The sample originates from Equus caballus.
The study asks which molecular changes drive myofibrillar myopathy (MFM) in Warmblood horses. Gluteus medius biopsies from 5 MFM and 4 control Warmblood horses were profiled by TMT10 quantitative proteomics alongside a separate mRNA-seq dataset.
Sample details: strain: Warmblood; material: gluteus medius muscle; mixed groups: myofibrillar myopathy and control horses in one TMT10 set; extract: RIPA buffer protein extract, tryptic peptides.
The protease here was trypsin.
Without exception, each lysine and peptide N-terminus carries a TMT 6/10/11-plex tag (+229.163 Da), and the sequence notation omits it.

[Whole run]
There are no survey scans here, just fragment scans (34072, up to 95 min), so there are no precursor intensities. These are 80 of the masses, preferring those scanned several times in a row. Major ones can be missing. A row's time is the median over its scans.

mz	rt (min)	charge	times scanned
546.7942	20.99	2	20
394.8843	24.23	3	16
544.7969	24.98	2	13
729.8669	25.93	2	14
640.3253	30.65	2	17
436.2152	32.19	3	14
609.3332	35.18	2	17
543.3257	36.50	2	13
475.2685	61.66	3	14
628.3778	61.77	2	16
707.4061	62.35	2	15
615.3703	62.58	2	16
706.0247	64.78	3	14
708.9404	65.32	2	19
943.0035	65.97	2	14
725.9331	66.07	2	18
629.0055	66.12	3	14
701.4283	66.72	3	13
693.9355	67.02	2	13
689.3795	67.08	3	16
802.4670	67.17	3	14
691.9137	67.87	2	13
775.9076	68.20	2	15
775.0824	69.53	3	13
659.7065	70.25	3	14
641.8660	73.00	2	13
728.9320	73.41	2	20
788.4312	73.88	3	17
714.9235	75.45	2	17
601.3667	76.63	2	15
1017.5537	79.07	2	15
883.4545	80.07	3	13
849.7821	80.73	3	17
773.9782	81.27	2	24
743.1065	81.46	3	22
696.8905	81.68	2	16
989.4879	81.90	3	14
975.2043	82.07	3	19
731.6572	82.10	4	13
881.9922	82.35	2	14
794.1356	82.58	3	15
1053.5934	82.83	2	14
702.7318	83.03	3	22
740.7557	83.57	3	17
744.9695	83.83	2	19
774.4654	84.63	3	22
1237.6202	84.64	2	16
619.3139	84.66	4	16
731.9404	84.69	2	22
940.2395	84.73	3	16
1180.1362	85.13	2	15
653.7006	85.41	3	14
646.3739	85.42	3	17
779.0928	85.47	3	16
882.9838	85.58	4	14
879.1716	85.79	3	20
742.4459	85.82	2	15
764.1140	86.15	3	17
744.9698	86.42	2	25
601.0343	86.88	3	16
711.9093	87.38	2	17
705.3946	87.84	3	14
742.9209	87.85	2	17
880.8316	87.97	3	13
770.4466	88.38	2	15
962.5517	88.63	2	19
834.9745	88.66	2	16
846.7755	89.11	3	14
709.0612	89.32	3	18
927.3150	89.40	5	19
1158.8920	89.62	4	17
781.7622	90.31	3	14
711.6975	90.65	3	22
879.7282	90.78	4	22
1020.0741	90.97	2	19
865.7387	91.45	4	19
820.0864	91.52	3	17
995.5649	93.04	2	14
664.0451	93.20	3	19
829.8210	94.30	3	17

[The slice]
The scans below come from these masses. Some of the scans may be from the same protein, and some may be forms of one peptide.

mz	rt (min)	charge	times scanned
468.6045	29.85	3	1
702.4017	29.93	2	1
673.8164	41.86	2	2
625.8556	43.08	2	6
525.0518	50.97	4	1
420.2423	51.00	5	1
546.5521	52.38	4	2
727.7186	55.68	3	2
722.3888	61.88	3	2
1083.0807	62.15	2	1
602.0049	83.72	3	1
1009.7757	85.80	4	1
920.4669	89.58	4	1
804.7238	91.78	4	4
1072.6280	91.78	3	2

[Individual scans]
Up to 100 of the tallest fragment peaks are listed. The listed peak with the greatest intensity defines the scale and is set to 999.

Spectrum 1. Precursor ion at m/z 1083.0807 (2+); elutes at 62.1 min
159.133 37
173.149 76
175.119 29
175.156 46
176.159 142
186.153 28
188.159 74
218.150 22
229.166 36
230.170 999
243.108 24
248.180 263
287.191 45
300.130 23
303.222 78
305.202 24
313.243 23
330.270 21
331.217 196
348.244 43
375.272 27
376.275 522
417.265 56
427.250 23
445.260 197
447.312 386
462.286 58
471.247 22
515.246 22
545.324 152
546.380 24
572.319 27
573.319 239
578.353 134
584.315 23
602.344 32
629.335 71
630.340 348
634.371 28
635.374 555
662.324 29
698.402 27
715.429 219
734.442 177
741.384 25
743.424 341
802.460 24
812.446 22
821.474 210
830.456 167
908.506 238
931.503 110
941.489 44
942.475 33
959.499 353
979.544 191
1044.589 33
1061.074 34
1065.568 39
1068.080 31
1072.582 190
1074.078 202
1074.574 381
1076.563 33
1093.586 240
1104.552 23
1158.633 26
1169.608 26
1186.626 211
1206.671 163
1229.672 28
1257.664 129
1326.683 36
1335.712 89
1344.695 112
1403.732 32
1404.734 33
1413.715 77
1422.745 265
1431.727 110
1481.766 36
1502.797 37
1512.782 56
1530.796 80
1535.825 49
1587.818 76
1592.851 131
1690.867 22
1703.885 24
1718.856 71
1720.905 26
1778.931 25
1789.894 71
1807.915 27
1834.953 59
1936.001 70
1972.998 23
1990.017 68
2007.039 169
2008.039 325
Putative IDs:
- TNQGISELNASSVGMAK (high, 99%)
Protein: Phosphorylase b kinase regulatory subunit (PHKA1, A0A3Q2IC82)
Peak assignments: 230.17 whole tag, 243.11 NQ internal, 300.13 NQG internal, 303.22 a1, 331.22 b1, 376.28 y1, 417.27 a2, 427.25 b2-H2O, 445.26 b2, 447.31 y2, 545.32 a3, 573.32 b3, 578.35 y3, 602.34 a4, 630.34 b4, 635.37 y4, 715.43 a5, 734.44 y5, 743.42 b5, 802.46 a6, 812.45 b6-H2O, 821.47 y6, 830.46 b6, 908.51 y7, 931.50 a7, 941.49 b7-H2O, 942.48 b7-NH3, 959.50 b7, 979.54 y8, 1044.59 a8, 1072.58 b8, 1074.08 parent-H2O++, 1074.57 parent-NH3++, 1076.56 y9-NH3, 1093.59 y9, 1158.63 a9, 1169.61 b9-NH3, 1186.63 b9, 1206.67 y10, 1229.67 a10, 1257.66 b10, 1326.68 b11-H2O, 1335.71 y11, 1344.70 b11, 1403.73 a12, 1404.73 y12-H2O, 1413.72 b12-H2O, 1422.75 y12, 1431.73 b12, 1502.80 a13, 1512.78 b13-H2O, 1530.80 b13, 1535.83 y13, 1587.82 b14, 1592.85 y14, 1690.87 a15, 1703.89 y15-NH3, 1718.86 b15, 1720.91 y15, 1789.89 b16, 1834.95 y16

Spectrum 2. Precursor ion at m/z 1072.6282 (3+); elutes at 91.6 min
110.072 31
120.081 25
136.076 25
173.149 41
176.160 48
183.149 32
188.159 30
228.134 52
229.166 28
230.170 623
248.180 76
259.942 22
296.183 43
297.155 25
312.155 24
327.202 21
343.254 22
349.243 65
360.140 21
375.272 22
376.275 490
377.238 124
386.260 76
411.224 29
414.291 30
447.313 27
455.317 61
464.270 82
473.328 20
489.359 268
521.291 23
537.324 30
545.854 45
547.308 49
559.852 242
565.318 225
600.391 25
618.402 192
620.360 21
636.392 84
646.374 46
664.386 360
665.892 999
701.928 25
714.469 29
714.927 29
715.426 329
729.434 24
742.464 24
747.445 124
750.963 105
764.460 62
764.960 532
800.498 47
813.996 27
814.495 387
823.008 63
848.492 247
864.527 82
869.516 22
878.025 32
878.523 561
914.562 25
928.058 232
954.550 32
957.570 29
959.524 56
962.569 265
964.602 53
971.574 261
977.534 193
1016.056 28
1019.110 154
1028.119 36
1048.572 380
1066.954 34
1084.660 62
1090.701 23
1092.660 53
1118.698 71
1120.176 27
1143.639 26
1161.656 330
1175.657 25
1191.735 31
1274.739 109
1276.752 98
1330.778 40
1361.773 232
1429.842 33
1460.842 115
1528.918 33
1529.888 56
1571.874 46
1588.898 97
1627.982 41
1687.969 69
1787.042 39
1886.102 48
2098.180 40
Putative IDs:
- FSTVPKPDVVVQVSILAETEEIK (high, 99%)
Protein: Phosphorylase b kinase regulatory subunit (PHKA1, A0A3Q2IC82)
Peak assignments: 120.08 imm(F), 228.13 VQ internal, 230.17 whole tag, 312.16 PDV internal, 327.20 VVQ internal, 349.24 a1, 360.14 ETE internal, 376.28 y1, 377.24 b1, 411.22 PDVV internal, 455.32 PK internal, 464.27 b2, 489.36 y2, 537.32 a3, 547.31 b3-H2O, 559.85 b6++, 565.32 b3, 600.39 y3-H2O, 618.40 y3, 636.39 a4, 646.37 b4-H2O, 664.39 b4, 665.89 b8++, 715.43 b9++, 729.43 y4-H2O, 747.45 y4, 764.96 b10++, 814.50 b11++, 848.49 y5, 869.52 b12-H2O++, 878.52 b12++, 928.06 b13++, 959.52 y6-H2O, 962.57 b14-H2O++, 971.57 b14++, 977.53 y6, 1019.11 b15-H2O++, 1028.12 b15++, 1048.57 y7, 1066.95 parent-NH3+++, 1084.66 b16++, 1090.70 a6, 1118.70 b6, 1120.18 b17++, 1143.64 y8-H2O, 1161.66 y8, 1274.74 y9, 1276.75 y19++, 1330.78 b8, 1361.77 y10, 1429.84 b9, 1460.84 y11, 1528.92 b10, 1571.87 y12-NH3, 1588.90 y12, 1627.98 b11, 1687.97 y13, 1787.04 y14, 1886.10 y15, 2098.18 y17

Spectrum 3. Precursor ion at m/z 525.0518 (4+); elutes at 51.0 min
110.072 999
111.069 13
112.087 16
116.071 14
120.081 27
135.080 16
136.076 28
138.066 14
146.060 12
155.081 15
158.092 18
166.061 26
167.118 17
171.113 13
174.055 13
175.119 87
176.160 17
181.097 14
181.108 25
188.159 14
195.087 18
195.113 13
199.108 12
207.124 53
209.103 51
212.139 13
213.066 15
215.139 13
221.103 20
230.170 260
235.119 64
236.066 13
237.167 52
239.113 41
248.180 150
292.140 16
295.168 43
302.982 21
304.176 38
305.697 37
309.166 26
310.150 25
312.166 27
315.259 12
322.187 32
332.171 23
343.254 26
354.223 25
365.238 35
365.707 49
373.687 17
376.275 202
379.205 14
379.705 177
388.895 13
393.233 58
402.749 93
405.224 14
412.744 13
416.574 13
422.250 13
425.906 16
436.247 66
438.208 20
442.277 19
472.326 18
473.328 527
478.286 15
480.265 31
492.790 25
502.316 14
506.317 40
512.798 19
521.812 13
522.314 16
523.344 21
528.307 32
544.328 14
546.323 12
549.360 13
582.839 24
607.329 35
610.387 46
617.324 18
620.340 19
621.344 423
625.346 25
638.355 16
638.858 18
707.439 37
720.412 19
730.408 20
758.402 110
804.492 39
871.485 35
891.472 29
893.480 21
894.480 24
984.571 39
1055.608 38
Putative IDs:
- YLDHLLAHTPPHPK (high, 99%)
Protein: Phosphorylase b kinase regulatory subunit (PHKA1, A0A3Q2IC82)
Peak assignments: 110.07 imm(H), 136.08 imm(Y), 167.12 PP-CO internal, 171.11 TP-CO internal, 181.10 TP-H2O internal, 181.11 AH-CO internal, 195.11 PP internal, 199.11 TP internal, 207.12 PH-CO internal, 209.10 AH internal, 221.10 HT-H2O internal, 230.17 whole tag, 235.12 PH internal, 237.17 y2++, 239.11 HT internal, 292.14 AHT-H2O internal, 305.70 y3++, 310.15 AHT internal, 322.19 LAH internal, 332.17 PPH internal, 354.22 y4++, 365.24 a1, 376.28 y1, 379.71 b4++, 393.23 b1, 402.75 y5++, 436.25 b5++, 473.33 y2, 492.79 b6++, 506.32 b2, 512.80 y7-H2O++, 528.31 b7++, 610.39 y3, 621.34 b3, 638.36 b9-H2O++, 638.86 b9-H2O++ M+1, 707.44 y4, 730.41 a4, 758.40 b4, 804.49 y5, 871.49 b5, 984.57 b6, 1055.61 b7

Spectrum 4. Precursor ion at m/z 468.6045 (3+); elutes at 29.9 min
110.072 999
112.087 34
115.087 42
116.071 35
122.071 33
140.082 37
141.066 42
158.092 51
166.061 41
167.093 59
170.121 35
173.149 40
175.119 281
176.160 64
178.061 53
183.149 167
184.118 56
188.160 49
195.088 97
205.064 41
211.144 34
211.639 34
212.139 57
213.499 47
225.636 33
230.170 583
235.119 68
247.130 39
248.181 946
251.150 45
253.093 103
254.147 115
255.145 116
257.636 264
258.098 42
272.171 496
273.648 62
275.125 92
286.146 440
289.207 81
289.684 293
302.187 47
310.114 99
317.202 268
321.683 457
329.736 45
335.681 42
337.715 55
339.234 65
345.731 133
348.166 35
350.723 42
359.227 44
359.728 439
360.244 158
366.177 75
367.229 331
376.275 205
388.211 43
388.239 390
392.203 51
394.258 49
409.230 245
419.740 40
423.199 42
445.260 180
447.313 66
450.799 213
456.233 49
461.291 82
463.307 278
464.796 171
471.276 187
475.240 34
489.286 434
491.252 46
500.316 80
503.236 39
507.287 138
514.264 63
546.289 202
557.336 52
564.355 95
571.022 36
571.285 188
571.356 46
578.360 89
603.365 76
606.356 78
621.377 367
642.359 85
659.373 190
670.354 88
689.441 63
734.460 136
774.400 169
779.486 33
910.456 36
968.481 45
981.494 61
Putative IDs:
- HM(+15.99)GVLGTSK (high, 99%)
Protein: Phosphorylase b kinase regulatory subunit (PHKA1, A0A3Q2IC82)
Peak assignments: 110.07 imm(H), 184.12 b1++, 230.17 whole tag, 257.64 b2++, 286.15 b3++, 302.19 y4-H2O++, 335.68 b4++, 339.23 a1, 367.23 b1, 376.28 y1, 463.31 y2, 507.29 b3-CH4SO, 514.26 b2, 564.36 y3, 571.29 b3, 603.37 y4-H2O, 606.36 b4-CH4SO, 621.38 y4, 642.36 a4, 670.35 b4, 734.46 y5

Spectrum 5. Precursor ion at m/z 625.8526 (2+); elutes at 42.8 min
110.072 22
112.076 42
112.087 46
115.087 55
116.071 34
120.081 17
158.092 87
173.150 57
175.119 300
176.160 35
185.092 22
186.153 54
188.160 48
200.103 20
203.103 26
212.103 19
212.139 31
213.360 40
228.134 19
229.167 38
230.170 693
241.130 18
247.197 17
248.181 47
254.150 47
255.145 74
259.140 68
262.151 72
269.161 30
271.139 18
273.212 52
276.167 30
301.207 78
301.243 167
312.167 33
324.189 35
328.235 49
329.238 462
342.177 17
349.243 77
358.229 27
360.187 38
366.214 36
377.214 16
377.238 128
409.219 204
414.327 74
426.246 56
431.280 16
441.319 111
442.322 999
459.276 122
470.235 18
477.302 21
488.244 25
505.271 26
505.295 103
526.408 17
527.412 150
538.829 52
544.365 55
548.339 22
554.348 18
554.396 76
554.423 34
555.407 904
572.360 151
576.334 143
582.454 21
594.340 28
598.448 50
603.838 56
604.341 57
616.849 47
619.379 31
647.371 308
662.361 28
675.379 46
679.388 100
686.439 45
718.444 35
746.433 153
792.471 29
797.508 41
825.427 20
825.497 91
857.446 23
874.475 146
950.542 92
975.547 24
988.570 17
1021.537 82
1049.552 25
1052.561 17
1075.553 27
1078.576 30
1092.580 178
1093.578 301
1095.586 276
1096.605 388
Putative IDs:
- FQAAVQTTR (high, 99%)
Protein: Phosphorylase b kinase regulatory subunit (PHKA1, A0A3Q2IC82)
Peak assignments: 112.09 imm(R-NH3), 120.08 imm(F), 158.09 y1-NH3, 175.12 y1, 230.17 whole tag, 259.14 y2-NH3, 276.17 y2, 349.24 a1, 360.19 y3-NH3, 377.21 y3, 377.24 b1, 477.30 a2, 488.24 y4-NH3, 505.27 y4, 505.30 b2, 548.34 a3, 576.33 b3, 604.34 y5, 616.85 parent-H2O++, 619.38 a4, 647.37 b4, 675.38 y6, 718.44 a5, 746.43 b5, 857.45 y8-NH3, 874.48 y8, 975.55 b7

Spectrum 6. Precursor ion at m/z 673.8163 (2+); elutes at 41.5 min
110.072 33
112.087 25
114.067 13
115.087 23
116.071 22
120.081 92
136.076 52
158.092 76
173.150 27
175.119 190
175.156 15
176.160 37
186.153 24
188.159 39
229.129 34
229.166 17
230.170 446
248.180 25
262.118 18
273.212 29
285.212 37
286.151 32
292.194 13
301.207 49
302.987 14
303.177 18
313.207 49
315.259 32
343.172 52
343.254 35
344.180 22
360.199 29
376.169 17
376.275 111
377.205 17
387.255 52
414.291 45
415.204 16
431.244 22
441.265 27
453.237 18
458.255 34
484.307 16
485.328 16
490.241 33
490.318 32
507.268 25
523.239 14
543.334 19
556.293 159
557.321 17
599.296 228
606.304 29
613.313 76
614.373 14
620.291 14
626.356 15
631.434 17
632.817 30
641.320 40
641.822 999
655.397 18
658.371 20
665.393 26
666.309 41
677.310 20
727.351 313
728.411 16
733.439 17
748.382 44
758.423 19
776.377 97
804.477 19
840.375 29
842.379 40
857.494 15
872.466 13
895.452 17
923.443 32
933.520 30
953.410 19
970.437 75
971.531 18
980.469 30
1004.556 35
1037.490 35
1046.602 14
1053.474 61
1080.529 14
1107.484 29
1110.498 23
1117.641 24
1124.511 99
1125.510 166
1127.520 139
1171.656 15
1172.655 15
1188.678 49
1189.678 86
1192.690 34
Putative IDs:
- M(+15.99)QDGYFGGAR (high, 99%)
Protein: Phosphorylase b kinase regulatory subunit (PHKA1, A0A3Q2IC82)
Peak assignments: 112.09 imm(R-NH3), 120.08 imm(F), 136.08 imm(Y), 158.09 y1-NH3, 175.12 y1, 229.13 y2-NH3, 230.17 whole tag, 262.12 FGG internal, 286.15 y3-NH3, 303.18 y3, 343.17 y4-NH3, 360.20 y4, 377.21 b1, 441.27 b2-CH4SO, 490.24 y5-NH3, 507.27 y5, 556.29 b3-CH4SO, 613.31 b4-CH4SO, 620.29 b3, 641.82 parent-CH4SO++, 677.31 b4, 727.35 y7, 776.38 b5-CH4SO, 840.38 b5, 842.38 y8, 923.44 b6-CH4SO, 953.41 y9-NH3, 970.44 y9, 980.47 b7-CH4SO, 1037.49 b8-CH4SO
Another precursor seems to contribute: ALAENSGVK (2+), giving 376.28 y1, 414.29 b2, 485.33 b3, 614.37 b4, 728.41 b5, 733.44 y5, 872.47 b7, 933.52 y7, 971.53 b8, 1046.60 y8

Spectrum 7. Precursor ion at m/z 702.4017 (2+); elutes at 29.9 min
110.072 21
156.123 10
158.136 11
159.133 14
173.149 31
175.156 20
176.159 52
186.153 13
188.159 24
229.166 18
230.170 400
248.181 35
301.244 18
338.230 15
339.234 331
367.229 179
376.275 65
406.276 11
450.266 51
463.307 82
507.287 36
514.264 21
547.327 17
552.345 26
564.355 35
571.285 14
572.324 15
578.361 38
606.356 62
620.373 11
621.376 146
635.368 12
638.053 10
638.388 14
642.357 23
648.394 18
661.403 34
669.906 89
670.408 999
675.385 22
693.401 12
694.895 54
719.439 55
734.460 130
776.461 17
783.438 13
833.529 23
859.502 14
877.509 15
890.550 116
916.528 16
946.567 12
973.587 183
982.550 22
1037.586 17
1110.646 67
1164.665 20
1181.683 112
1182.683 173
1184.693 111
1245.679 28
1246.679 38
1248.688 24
Same neutral mass as scan 4, in a different charge state and at about the same time. The peaks in common include scan 4's b1, b2, b3, y1, y2, y3, y4 and y5.
Putative IDs:
- HM(+15.99)GVLGTSK (high, 99%)
Protein: Phosphorylase b kinase regulatory subunit (PHKA1, A0A3Q2IC82)
Peak assignments: 110.07 imm(H), 230.17 whole tag, 339.23 a1, 367.23 b1, 376.28 y1, 450.27 b2-CH4SO, 463.31 y2, 507.29 b3-CH4SO, 514.26 b2, 547.33 y3-NH3, 564.36 y3, 571.29 b3, 606.36 b4-CH4SO, 621.38 y4, 670.41 parent-CH4SO++, 693.40 parent-H2O++, 719.44 b5-CH4SO, 734.46 y5, 776.46 b6-CH4SO, 783.44 b5, 833.53 y6, 877.51 b7-CH4SO, 890.55 y7, 973.59 y8-CH4SO, 1037.59 y8

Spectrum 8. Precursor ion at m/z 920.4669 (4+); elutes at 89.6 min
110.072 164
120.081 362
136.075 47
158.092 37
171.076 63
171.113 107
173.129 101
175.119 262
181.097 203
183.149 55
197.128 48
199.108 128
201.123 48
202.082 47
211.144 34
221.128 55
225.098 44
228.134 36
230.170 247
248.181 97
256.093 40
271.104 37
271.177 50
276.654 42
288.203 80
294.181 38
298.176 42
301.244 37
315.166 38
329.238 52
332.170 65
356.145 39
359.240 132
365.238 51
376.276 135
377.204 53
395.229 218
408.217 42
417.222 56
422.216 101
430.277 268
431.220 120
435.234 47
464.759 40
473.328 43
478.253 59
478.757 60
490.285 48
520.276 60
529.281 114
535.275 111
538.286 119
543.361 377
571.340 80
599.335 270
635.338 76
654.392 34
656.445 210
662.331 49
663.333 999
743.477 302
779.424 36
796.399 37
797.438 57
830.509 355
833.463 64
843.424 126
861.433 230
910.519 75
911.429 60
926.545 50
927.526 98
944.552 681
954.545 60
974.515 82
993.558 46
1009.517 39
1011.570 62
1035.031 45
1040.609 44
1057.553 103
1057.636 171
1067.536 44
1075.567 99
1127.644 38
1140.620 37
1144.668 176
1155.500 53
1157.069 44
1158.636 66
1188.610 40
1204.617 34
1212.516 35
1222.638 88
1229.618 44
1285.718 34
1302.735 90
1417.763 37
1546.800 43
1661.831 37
Putative IDs:
- M(+15.99)TGQPTITFPISHTM(+15.99)LDEDGTSLNSSILAALR (high, 99%)
Protein: Phosphorylase b kinase regulatory subunit (PHKA1, A0A3Q2IC82)
Peak assignments: 110.07 imm(H), 120.08 imm(F), 158.09 y1-NH3, 171.11 PT-CO internal, 173.13 IS-CO internal, 175.12 y1, 181.10 PT-H2O internal, 183.15 PI-CO internal, 199.11 PT internal, 201.12 IS internal, 202.08 NS internal, 211.14 PI internal, 225.10 SH internal, 228.13 LN internal, 230.17 whole tag, 271.18 y2-NH3, 288.20 y2, 298.18 PIS internal, 315.17 SLN internal, 359.24 y3, 377.20 b1, 430.28 y4, 435.23 PISH internal, 478.25 b2, 535.28 b3, 543.36 y5, 599.34 b4-CH4SO, 635.34 a4, 656.45 y6, 663.33 b4, 743.48 y7, 797.44 b6-CH4SO, 830.51 y8, 843.42 b6-H2O, 861.43 b6, 910.52 b7-CH4SO, 926.55 y9-H2O, 927.53 y9-NH3, 944.55 y9, 974.52 b7, 1009.52 b16++, 1011.57 b8-CH4SO, 1040.61 y10-NH3, 1057.55 b8-H2O, 1057.64 y10, 1075.57 b8, 1127.64 y11-NH3, 1144.67 y11, 1158.64 b9-CH4SO, 1204.62 b9-H2O, 1222.64 b9, 1285.72 y13-NH3, 1302.74 y13, 1417.76 y14, 1546.80 y15, 1661.83 y16

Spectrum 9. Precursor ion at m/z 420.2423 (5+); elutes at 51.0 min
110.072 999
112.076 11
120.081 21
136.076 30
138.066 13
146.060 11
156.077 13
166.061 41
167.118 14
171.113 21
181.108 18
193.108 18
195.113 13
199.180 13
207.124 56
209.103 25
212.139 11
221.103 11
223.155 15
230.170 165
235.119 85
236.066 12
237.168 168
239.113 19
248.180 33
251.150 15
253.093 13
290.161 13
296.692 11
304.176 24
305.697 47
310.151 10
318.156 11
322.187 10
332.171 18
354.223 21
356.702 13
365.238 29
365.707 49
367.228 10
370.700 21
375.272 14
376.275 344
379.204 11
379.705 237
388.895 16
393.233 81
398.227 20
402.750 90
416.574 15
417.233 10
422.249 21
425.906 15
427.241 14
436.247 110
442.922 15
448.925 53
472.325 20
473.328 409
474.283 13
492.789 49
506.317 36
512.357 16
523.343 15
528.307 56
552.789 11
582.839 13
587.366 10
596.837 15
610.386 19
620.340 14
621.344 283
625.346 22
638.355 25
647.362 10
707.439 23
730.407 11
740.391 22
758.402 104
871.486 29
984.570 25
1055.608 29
The same neutral mass as scan 3, at another charge and at about the same time. Recurring here: scan 3's y1, y2, y2++, y3, y3++, y4, y4++ and y5++.
Putative IDs:
- YLDHLLAHTPPHPK (high, 99%)
Protein: Phosphorylase b kinase regulatory subunit (PHKA1, A0A3Q2IC82)
Peak assignments: 110.07 imm(H), 136.08 imm(Y), 167.12 PP-CO internal, 181.11 AH-CO internal, 195.11 PP internal, 207.12 PH-CO internal, 209.10 AH internal, 221.10 HT-H2O internal, 223.16 HL-CO internal, 230.17 whole tag, 235.12 PH internal, 237.17 y2++, 239.11 HT internal, 251.15 HL internal, 253.09 DH internal, 305.70 y3++, 310.15 AHT internal, 322.19 LAH internal, 332.17 PPH internal, 354.22 y4++, 365.24 a1, 370.70 b4-H2O++, 376.28 y1, 379.71 b4++, 393.23 b1, 398.23 b8+++, 402.75 y5++, 427.24 b5-H2O++, 436.25 b5++, 473.33 y2, 492.79 b6++, 506.32 b2, 528.31 b7++, 596.84 b8++, 610.39 y3, 621.34 b3, 638.36 b9-H2O++, 647.36 b9++, 707.44 y4, 730.41 a4, 740.39 b4-H2O, 758.40 b4, 871.49 b5, 984.57 b6, 1055.61 b7

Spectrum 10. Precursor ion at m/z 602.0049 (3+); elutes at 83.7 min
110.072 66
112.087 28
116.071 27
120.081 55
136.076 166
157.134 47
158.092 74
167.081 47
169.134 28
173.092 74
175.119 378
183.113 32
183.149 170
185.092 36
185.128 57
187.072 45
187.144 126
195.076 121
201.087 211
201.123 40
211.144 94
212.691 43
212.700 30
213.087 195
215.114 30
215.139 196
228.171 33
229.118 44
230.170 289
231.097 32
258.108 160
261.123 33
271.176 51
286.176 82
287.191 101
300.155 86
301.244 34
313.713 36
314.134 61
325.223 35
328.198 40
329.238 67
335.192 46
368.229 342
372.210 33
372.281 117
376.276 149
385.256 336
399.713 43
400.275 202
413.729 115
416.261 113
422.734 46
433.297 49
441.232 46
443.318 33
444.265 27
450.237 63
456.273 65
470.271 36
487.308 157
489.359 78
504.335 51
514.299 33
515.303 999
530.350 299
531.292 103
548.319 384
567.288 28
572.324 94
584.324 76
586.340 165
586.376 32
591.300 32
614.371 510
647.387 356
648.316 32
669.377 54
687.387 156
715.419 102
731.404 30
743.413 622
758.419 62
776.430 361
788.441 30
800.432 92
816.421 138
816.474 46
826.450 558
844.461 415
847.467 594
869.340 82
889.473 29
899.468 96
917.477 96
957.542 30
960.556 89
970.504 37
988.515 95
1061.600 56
Putative IDs:
- GIDVETIAEVYPIR (high, 99%)
Protein: Phosphorylase b kinase regulatory subunit (PHKA1, A0A3Q2IC82)
Peak assignments: 112.09 imm(R-NH3), 136.08 imm(Y), 157.13 IA-CO internal, 158.09 y1-NH3, 173.09 AE-CO internal, 175.12 y1, 183.15 PI-CO internal, 185.13 IA internal, 187.14 TI-CO internal, 201.09 AE internal, 201.12 ID-CO internal, 211.14 PI internal, 213.09 ET-H2O internal, 215.14 TI internal, 229.12 ID internal, 230.17 whole tag, 231.10 ET internal, 261.12 YP internal, 271.18 y2-NH3, 286.18 TIA internal, 287.19 b1, 300.16 AEV internal, 368.23 y3-NH3, 372.28 a2, 385.26 y3, 400.28 b2, 487.31 a3, 515.30 b3, 531.29 y4-NH3, 548.32 y4, 586.38 a4, 614.37 b4, 647.39 y5, 715.42 a5, 743.41 b5, 758.42 y6-H2O, 776.43 y6, 826.45 b6-H2O, 844.46 b6, 847.47 y7, 957.54 b7, 960.56 y8, 1061.60 y9

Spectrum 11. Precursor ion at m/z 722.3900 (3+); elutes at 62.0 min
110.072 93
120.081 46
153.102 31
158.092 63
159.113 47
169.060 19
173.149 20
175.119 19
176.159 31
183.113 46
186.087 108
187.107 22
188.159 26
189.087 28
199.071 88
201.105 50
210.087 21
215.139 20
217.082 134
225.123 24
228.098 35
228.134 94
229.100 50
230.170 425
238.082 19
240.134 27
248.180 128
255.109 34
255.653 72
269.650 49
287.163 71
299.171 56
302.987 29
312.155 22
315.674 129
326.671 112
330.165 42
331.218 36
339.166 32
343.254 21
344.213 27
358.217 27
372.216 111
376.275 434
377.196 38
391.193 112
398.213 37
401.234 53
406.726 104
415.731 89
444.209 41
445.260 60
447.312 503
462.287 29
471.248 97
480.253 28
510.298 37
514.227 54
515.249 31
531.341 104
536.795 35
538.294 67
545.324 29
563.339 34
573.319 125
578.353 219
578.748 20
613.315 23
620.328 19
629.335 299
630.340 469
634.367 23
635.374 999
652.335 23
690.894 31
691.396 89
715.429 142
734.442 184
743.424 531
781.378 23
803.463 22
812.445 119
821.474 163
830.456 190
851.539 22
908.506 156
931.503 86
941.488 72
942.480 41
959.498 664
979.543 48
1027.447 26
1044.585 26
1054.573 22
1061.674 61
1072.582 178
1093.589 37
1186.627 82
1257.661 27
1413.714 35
Same neutral mass as scan 1, at another charge and at about the same time. Recurring here: that scan's y2, y3, y4, y5, y6, y7, y8 and y9.
Putative IDs:
- TNQGISELNASSVGMAK (high, 99%)
Protein: Phosphorylase b kinase regulatory subunit (PHKA1, A0A3Q2IC82)
Peak assignments: 158.09 QG-CO internal, 159.11 SV-CO internal, 186.09 QG internal, 187.11 SV internal, 189.09 SE-CO internal, 199.07 SE-H2O internal, 217.08 SE internal, 228.13 LN internal, 230.17 whole tag, 299.17 QGI internal, 312.16 ISE-H2O internal, 330.17 ISE internal, 331.22 b1, 376.28 y1, 444.21 SELN internal, 445.26 b2, 447.31 y2, 538.29 y9-H2O++, 545.32 a3, 573.32 b3, 578.35 y3, 613.32 b4-NH3, 630.34 b4, 635.37 y4, 715.43 a5, 734.44 y5, 743.42 b5, 803.46 y6-H2O, 812.45 b6-H2O, 821.47 y6, 830.46 b6, 908.51 y7, 931.50 a7, 941.49 b7-H2O, 942.48 b7-NH3, 959.50 b7, 979.54 y8, 1044.59 a8, 1054.57 b8-H2O, 1072.58 b8, 1093.59 y9, 1186.63 b9, 1257.66 b10, 1413.71 b12-H2O

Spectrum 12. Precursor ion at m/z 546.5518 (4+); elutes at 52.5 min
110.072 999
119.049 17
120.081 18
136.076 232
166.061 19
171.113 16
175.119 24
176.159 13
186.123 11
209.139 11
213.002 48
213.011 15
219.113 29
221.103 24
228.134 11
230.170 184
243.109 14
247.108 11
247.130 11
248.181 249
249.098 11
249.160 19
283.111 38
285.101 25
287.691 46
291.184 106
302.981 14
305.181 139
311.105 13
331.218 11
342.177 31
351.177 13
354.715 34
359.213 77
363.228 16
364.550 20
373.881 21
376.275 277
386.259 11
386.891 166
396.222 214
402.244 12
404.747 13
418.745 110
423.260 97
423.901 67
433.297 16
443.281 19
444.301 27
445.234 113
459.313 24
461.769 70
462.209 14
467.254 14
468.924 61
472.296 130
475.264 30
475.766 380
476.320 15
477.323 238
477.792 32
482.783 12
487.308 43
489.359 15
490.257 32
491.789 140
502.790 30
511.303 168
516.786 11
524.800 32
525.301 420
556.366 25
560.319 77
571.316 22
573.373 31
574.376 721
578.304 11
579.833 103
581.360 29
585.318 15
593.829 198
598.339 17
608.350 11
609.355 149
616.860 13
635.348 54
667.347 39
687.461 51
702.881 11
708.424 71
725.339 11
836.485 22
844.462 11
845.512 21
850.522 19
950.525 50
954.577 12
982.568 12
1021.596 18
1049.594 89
Putative IDs:
- ELHVQNVHM(+15.99)YLPTK (high, 99%)
Protein: Phosphorylase b kinase regulatory subunit (PHKA1, A0A3Q2IC82)
Peak assignments: 110.07 imm(H), 136.08 imm(Y), 228.13 VQ internal, 230.17 whole tag, 243.11 QN internal, 283.11 M(+15.99)Y-CO internal, 285.10 HM(+15.99) internal, 287.69 y3++, 305.18 b3++, 311.11 M(+15.99)Y internal, 331.22 a1, 342.18 VQN internal, 351.18 NVH internal, 354.72 b4++, 359.21 b1, 376.28 y1, 396.22 b8+++, 418.75 b5++, 444.30 a2, 445.23 b9+++, 459.31 y2-H2O, 467.25 b6-NH3++, 472.30 b2, 475.77 b6++, 477.32 y2, 516.79 b7-NH3++, 525.30 b7++, 556.37 y3-H2O, 574.38 y3, 581.36 a3, 585.32 b8-NH3++, 593.83 b8++, 609.36 b3, 667.35 b9++, 687.46 y4, 708.42 b4, 836.49 b5, 850.52 y5, 950.53 b6, 1021.60 a7, 1049.59 b7

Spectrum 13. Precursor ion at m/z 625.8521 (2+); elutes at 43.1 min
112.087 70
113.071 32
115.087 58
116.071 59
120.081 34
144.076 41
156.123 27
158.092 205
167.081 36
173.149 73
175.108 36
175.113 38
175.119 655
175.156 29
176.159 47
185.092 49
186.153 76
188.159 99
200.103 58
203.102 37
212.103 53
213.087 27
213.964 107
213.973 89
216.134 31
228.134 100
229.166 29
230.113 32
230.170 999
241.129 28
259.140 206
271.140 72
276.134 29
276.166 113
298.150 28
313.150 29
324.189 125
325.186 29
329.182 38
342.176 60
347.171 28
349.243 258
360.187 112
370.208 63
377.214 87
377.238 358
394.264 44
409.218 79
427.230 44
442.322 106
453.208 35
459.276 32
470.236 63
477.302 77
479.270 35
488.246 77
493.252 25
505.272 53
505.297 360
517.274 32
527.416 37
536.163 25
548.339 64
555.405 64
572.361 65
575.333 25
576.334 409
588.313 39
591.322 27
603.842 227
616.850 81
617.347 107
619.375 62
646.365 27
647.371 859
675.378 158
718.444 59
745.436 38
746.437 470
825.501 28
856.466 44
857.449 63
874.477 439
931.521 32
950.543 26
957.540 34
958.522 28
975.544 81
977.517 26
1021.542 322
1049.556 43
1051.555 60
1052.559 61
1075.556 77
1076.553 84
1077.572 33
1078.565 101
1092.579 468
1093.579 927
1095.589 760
The same precursor as scan 5 and at about the same time. The peaks in common include that scan's b5, b7, y1, y2, y3, y4, y6 and y8.
Putative IDs:
- FQAAVQTTR (high, 99%)
Protein: Phosphorylase b kinase regulatory subunit (PHKA1, A0A3Q2IC82)
Peak assignments: 112.09 imm(R-NH3), 120.08 imm(F), 158.09 y1-NH3, 175.11 TT-CO internal, 175.12 y1, 185.09 TT-H2O internal, 200.10 QA internal, 203.10 TT internal, 212.10 QT-H2O internal, 228.13 VQ internal, 230.11 QT internal, 230.17 whole tag, 259.14 y2-NH3, 271.14 QAA internal, 276.17 y2, 329.18 VQT internal, 349.24 a1, 360.19 y3-NH3, 370.21 QAAV internal, 377.21 y3, 377.24 b1, 477.30 a2, 488.25 y4-NH3, 505.27 y4, 505.30 b2, 548.34 a3, 576.33 b3, 616.85 parent-H2O++, 617.35 parent-NH3++, 619.38 a4, 647.37 b4, 675.38 y6, 718.44 a5, 746.44 b5, 856.47 y8-H2O, 857.45 y8-NH3, 874.48 y8, 957.54 b7-H2O, 958.52 b7-NH3, 975.54 b7

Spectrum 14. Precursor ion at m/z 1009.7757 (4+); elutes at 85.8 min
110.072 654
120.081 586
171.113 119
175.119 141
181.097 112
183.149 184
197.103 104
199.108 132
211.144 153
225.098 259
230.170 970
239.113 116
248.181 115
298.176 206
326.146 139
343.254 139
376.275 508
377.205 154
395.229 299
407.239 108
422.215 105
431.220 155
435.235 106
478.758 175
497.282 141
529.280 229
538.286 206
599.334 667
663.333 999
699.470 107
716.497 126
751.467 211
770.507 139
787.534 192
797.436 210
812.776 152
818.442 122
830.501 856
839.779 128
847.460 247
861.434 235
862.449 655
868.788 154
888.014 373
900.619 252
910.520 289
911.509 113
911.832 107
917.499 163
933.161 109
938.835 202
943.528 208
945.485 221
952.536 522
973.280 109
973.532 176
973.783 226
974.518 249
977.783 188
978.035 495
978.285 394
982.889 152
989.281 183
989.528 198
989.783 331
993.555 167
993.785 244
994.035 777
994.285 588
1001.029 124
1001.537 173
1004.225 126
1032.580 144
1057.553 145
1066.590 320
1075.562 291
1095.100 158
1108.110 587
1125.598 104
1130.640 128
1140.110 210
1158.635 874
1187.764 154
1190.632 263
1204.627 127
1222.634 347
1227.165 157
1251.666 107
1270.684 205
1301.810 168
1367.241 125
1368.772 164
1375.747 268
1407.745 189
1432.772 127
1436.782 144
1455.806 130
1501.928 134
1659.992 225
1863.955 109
Relative to scan 8, the neutral mass is about 357.24 Da heavier. Shared peaks include that scan's b1, b4, b6, b7, b8 and b9. Moved by the same mass: scan 8's y8 to 1187.76 (y9 here), y9 to 1301.81 (y10 here), y11 to 1501.93 (y12 here), y13 to 1659.99 (y14 here).
Putative IDs:
- M(+15.99)TGQPTITFPISHTM(+15.99)LDEDGTSLNSSILAALRK (high, 99%)
Protein: Phosphorylase b kinase regulatory subunit (PHKA1, A0A3Q2IC82)
Peak assignments: 110.07 imm(H), 120.08 imm(F), 230.17 whole tag, 298.18 PIS internal, 326.15 SHT internal, 376.28 y1, 377.21 b1, 435.24 PISH internal, 599.33 b4-CH4SO, 663.33 b4, 699.47 y4-NH3, 716.50 y4, 751.47 y12++, 770.51 y5-NH3, 787.53 y5, 797.44 b6-CH4SO, 830.50 y14++, 839.78 y21+++, 861.43 b6, 868.79 y22+++, 888.01 y15++, 900.62 y6, 910.52 b7-CH4SO, 938.84 y24+++, 943.53 y16-H2O++, 952.54 y16++, 974.52 b7, 993.79 parent-CH4SO++++, 994.04 parent-CH4SO++++ M+1, 994.29 parent-CH4SO++++ M+2, 1001.54 y17-NH3++, 1057.55 b8-H2O, 1066.59 y18++, 1075.56 b8, 1108.11 y19-CH4SO++, 1140.11 y19++, 1158.64 y20-CH4SO++, 1187.76 y9, 1190.63 y20++, 1204.63 b9-H2O, 1222.63 b9, 1301.81 y10, 1368.77 b11-CH4SO, 1375.75 y24-CH4SO++, 1407.75 y24++, 1432.77 b11, 1455.81 b12-CH4SO, 1501.93 y12, 1659.99 y14

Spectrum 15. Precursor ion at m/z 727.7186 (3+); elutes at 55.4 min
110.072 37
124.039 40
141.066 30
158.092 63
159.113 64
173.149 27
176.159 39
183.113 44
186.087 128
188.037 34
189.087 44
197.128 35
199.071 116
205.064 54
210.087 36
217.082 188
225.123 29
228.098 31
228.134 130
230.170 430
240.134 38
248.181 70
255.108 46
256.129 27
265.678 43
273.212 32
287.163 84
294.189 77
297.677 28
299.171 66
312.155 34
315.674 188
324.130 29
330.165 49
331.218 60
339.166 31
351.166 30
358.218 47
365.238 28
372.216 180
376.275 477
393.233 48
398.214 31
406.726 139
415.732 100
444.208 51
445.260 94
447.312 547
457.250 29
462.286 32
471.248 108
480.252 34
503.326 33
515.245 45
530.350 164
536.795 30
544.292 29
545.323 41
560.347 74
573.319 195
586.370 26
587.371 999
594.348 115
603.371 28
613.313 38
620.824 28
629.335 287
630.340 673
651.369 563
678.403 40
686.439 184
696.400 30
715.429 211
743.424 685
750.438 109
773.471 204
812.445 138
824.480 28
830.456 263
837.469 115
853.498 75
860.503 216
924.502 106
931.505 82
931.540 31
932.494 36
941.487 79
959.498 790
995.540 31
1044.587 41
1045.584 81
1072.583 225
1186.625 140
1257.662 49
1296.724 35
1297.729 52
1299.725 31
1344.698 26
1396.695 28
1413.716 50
Against scan 11, this peptide measures about 15.99 Da heavier. The peaks in common include that scan's b5, b6, b7, b8, b9, b10, y1 and y2. Moved by the same mass: scan 11's y3 to 594.35, y4 to 651.37, y5 to 750.44, y6 to 837.47, y7 to 924.50.
Putative IDs:
- TNQGISELNASSVGM(+15.99)AK (high, 99%)
Protein: Phosphorylase b kinase regulatory subunit (PHKA1, A0A3Q2IC82)
Peak assignments: 158.09 QG-CO internal, 186.09 QG internal, 189.09 SE-CO internal, 199.07 SE-H2O internal, 205.06 GM(+15.99) internal, 217.08 SE internal, 228.13 LN internal, 230.17 whole tag, 265.68 y3-CH4SO++, 297.68 y3++, 299.17 QGI internal, 312.16 ISE-H2O internal, 330.17 ISE internal, 331.22 b1, 376.28 y1, 444.21 SELN internal, 445.26 b2, 447.31 y2, 530.35 y3-CH4SO, 545.32 a3, 573.32 b3, 587.37 y4-CH4SO, 594.35 y3, 613.31 b4-NH3, 630.34 b4, 651.37 y4, 686.44 y5-CH4SO, 715.43 a5, 743.42 b5, 750.44 y5, 773.47 y6-CH4SO, 812.45 b6-H2O, 830.46 b6, 837.47 y6, 860.50 y7-CH4SO, 924.50 y7, 931.51 a7, 931.54 y8-CH4SO, 941.49 b7-H2O, 959.50 b7, 995.54 y8, 1044.59 a8, 1045.58 y9-CH4SO, 1072.58 b8, 1186.63 b9, 1257.66 b10, 1344.70 b11, 1413.72 b12-H2O

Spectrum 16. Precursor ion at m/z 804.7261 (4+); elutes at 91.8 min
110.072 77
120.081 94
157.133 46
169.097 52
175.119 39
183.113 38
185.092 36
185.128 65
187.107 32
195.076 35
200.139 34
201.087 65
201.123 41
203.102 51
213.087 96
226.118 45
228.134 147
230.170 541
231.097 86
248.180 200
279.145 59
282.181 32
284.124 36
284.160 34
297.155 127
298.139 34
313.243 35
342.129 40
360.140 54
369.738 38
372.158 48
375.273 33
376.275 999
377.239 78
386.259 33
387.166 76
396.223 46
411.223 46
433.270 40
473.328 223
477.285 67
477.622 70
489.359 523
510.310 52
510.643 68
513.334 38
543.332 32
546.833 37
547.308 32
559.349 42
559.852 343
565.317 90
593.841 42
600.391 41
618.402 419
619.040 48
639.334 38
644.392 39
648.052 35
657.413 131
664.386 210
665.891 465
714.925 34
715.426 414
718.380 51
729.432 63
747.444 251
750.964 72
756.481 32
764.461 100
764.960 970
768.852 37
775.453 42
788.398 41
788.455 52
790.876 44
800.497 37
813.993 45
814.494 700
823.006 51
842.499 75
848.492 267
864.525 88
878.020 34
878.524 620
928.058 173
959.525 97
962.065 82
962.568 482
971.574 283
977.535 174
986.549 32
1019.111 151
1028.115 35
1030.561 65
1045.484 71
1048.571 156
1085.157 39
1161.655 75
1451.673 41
Same neutral mass as scan 2, at another charge and at about the same time. Shared peaks include scan 2's y1, y2, y3, y4, y5, y6, y7 and y8.
Putative IDs:
- FSTVPKPDVVVQVSILAETEEIK (high, 99%)
Protein: Phosphorylase b kinase regulatory subunit (PHKA1, A0A3Q2IC82)
Peak assignments: 120.08 imm(F), 157.13 LA-CO internal, 169.10 VS-H2O internal, 183.11 TV-H2O internal, 185.09 PD-CO internal, 185.13 LA internal, 187.11 VS internal, 200.14 VQ-CO internal, 201.09 AE internal, 201.12 TV internal, 203.10 ET-CO internal, 213.09 PD internal, 228.13 VQ internal, 230.17 whole tag, 231.10 ET internal, 342.13 ETE-H2O internal, 360.14 ETE internal, 376.28 y1, 377.24 b1, 411.22 PDVV internal, 489.36 y2, 547.31 b3-H2O, 559.85 b6++, 565.32 b3, 600.39 y3-H2O, 618.40 y3, 664.39 b4, 665.89 b8++, 715.43 b9++, 729.43 y4-H2O, 747.44 y4, 764.96 b10++, 814.49 b11++, 848.49 y5, 878.52 b12++, 928.06 b13++, 959.53 y6-H2O, 962.57 b14-H2O++, 971.57 b14++, 977.54 y6, 1019.11 b15-H2O++, 1028.12 b15++, 1030.56 y7-H2O, 1048.57 y7, 1161.66 y8

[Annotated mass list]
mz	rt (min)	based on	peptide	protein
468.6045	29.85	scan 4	HM(+15.99)GVLGTSK	PHKA1
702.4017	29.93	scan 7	HM(+15.99)GVLGTSK	PHKA1
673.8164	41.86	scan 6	M(+15.99)QDGYFGGAR	PHKA1
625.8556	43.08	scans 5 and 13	FQAAVQTTR	PHKA1
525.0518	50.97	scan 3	YLDHLLAHTPPHPK	PHKA1
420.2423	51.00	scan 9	YLDHLLAHTPPHPK	PHKA1
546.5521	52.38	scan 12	ELHVQNVHM(+15.99)YLPTK	PHKA1
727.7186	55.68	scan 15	TNQGISELNASSVGM(+15.99)AK	PHKA1
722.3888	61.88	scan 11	TNQGISELNASSVGMAK	PHKA1
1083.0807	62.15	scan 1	TNQGISELNASSVGMAK	PHKA1
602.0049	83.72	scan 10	GIDVETIAEVYPIR	PHKA1
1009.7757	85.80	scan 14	M(+15.99)TGQPTITFPISHTM(+15.99)LDEDGTSLNSSILAALRK	PHKA1
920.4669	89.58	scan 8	M(+15.99)TGQPTITFPISHTM(+15.99)LDEDGTSLNSSILAALR	PHKA1
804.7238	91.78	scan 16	FSTVPKPDVVVQVSILAETEEIK	PHKA1
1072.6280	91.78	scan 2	FSTVPKPDVVVQVSILAETEEIK	PHKA1

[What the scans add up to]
- Scans 1, 2, 3, 4, 5, 6, 7, 8, 9, 10, 11, 12, 13, 14, 15 and 16: 10 peptides of Phosphorylase b kinase regulatory subunit (PHKA1, A0A3Q2IC82). These scans cover residues 190-206, 430-452, 459-472, 501-509, 556-598, 663-676, 689-697 and 708-721 of its 1223 residues.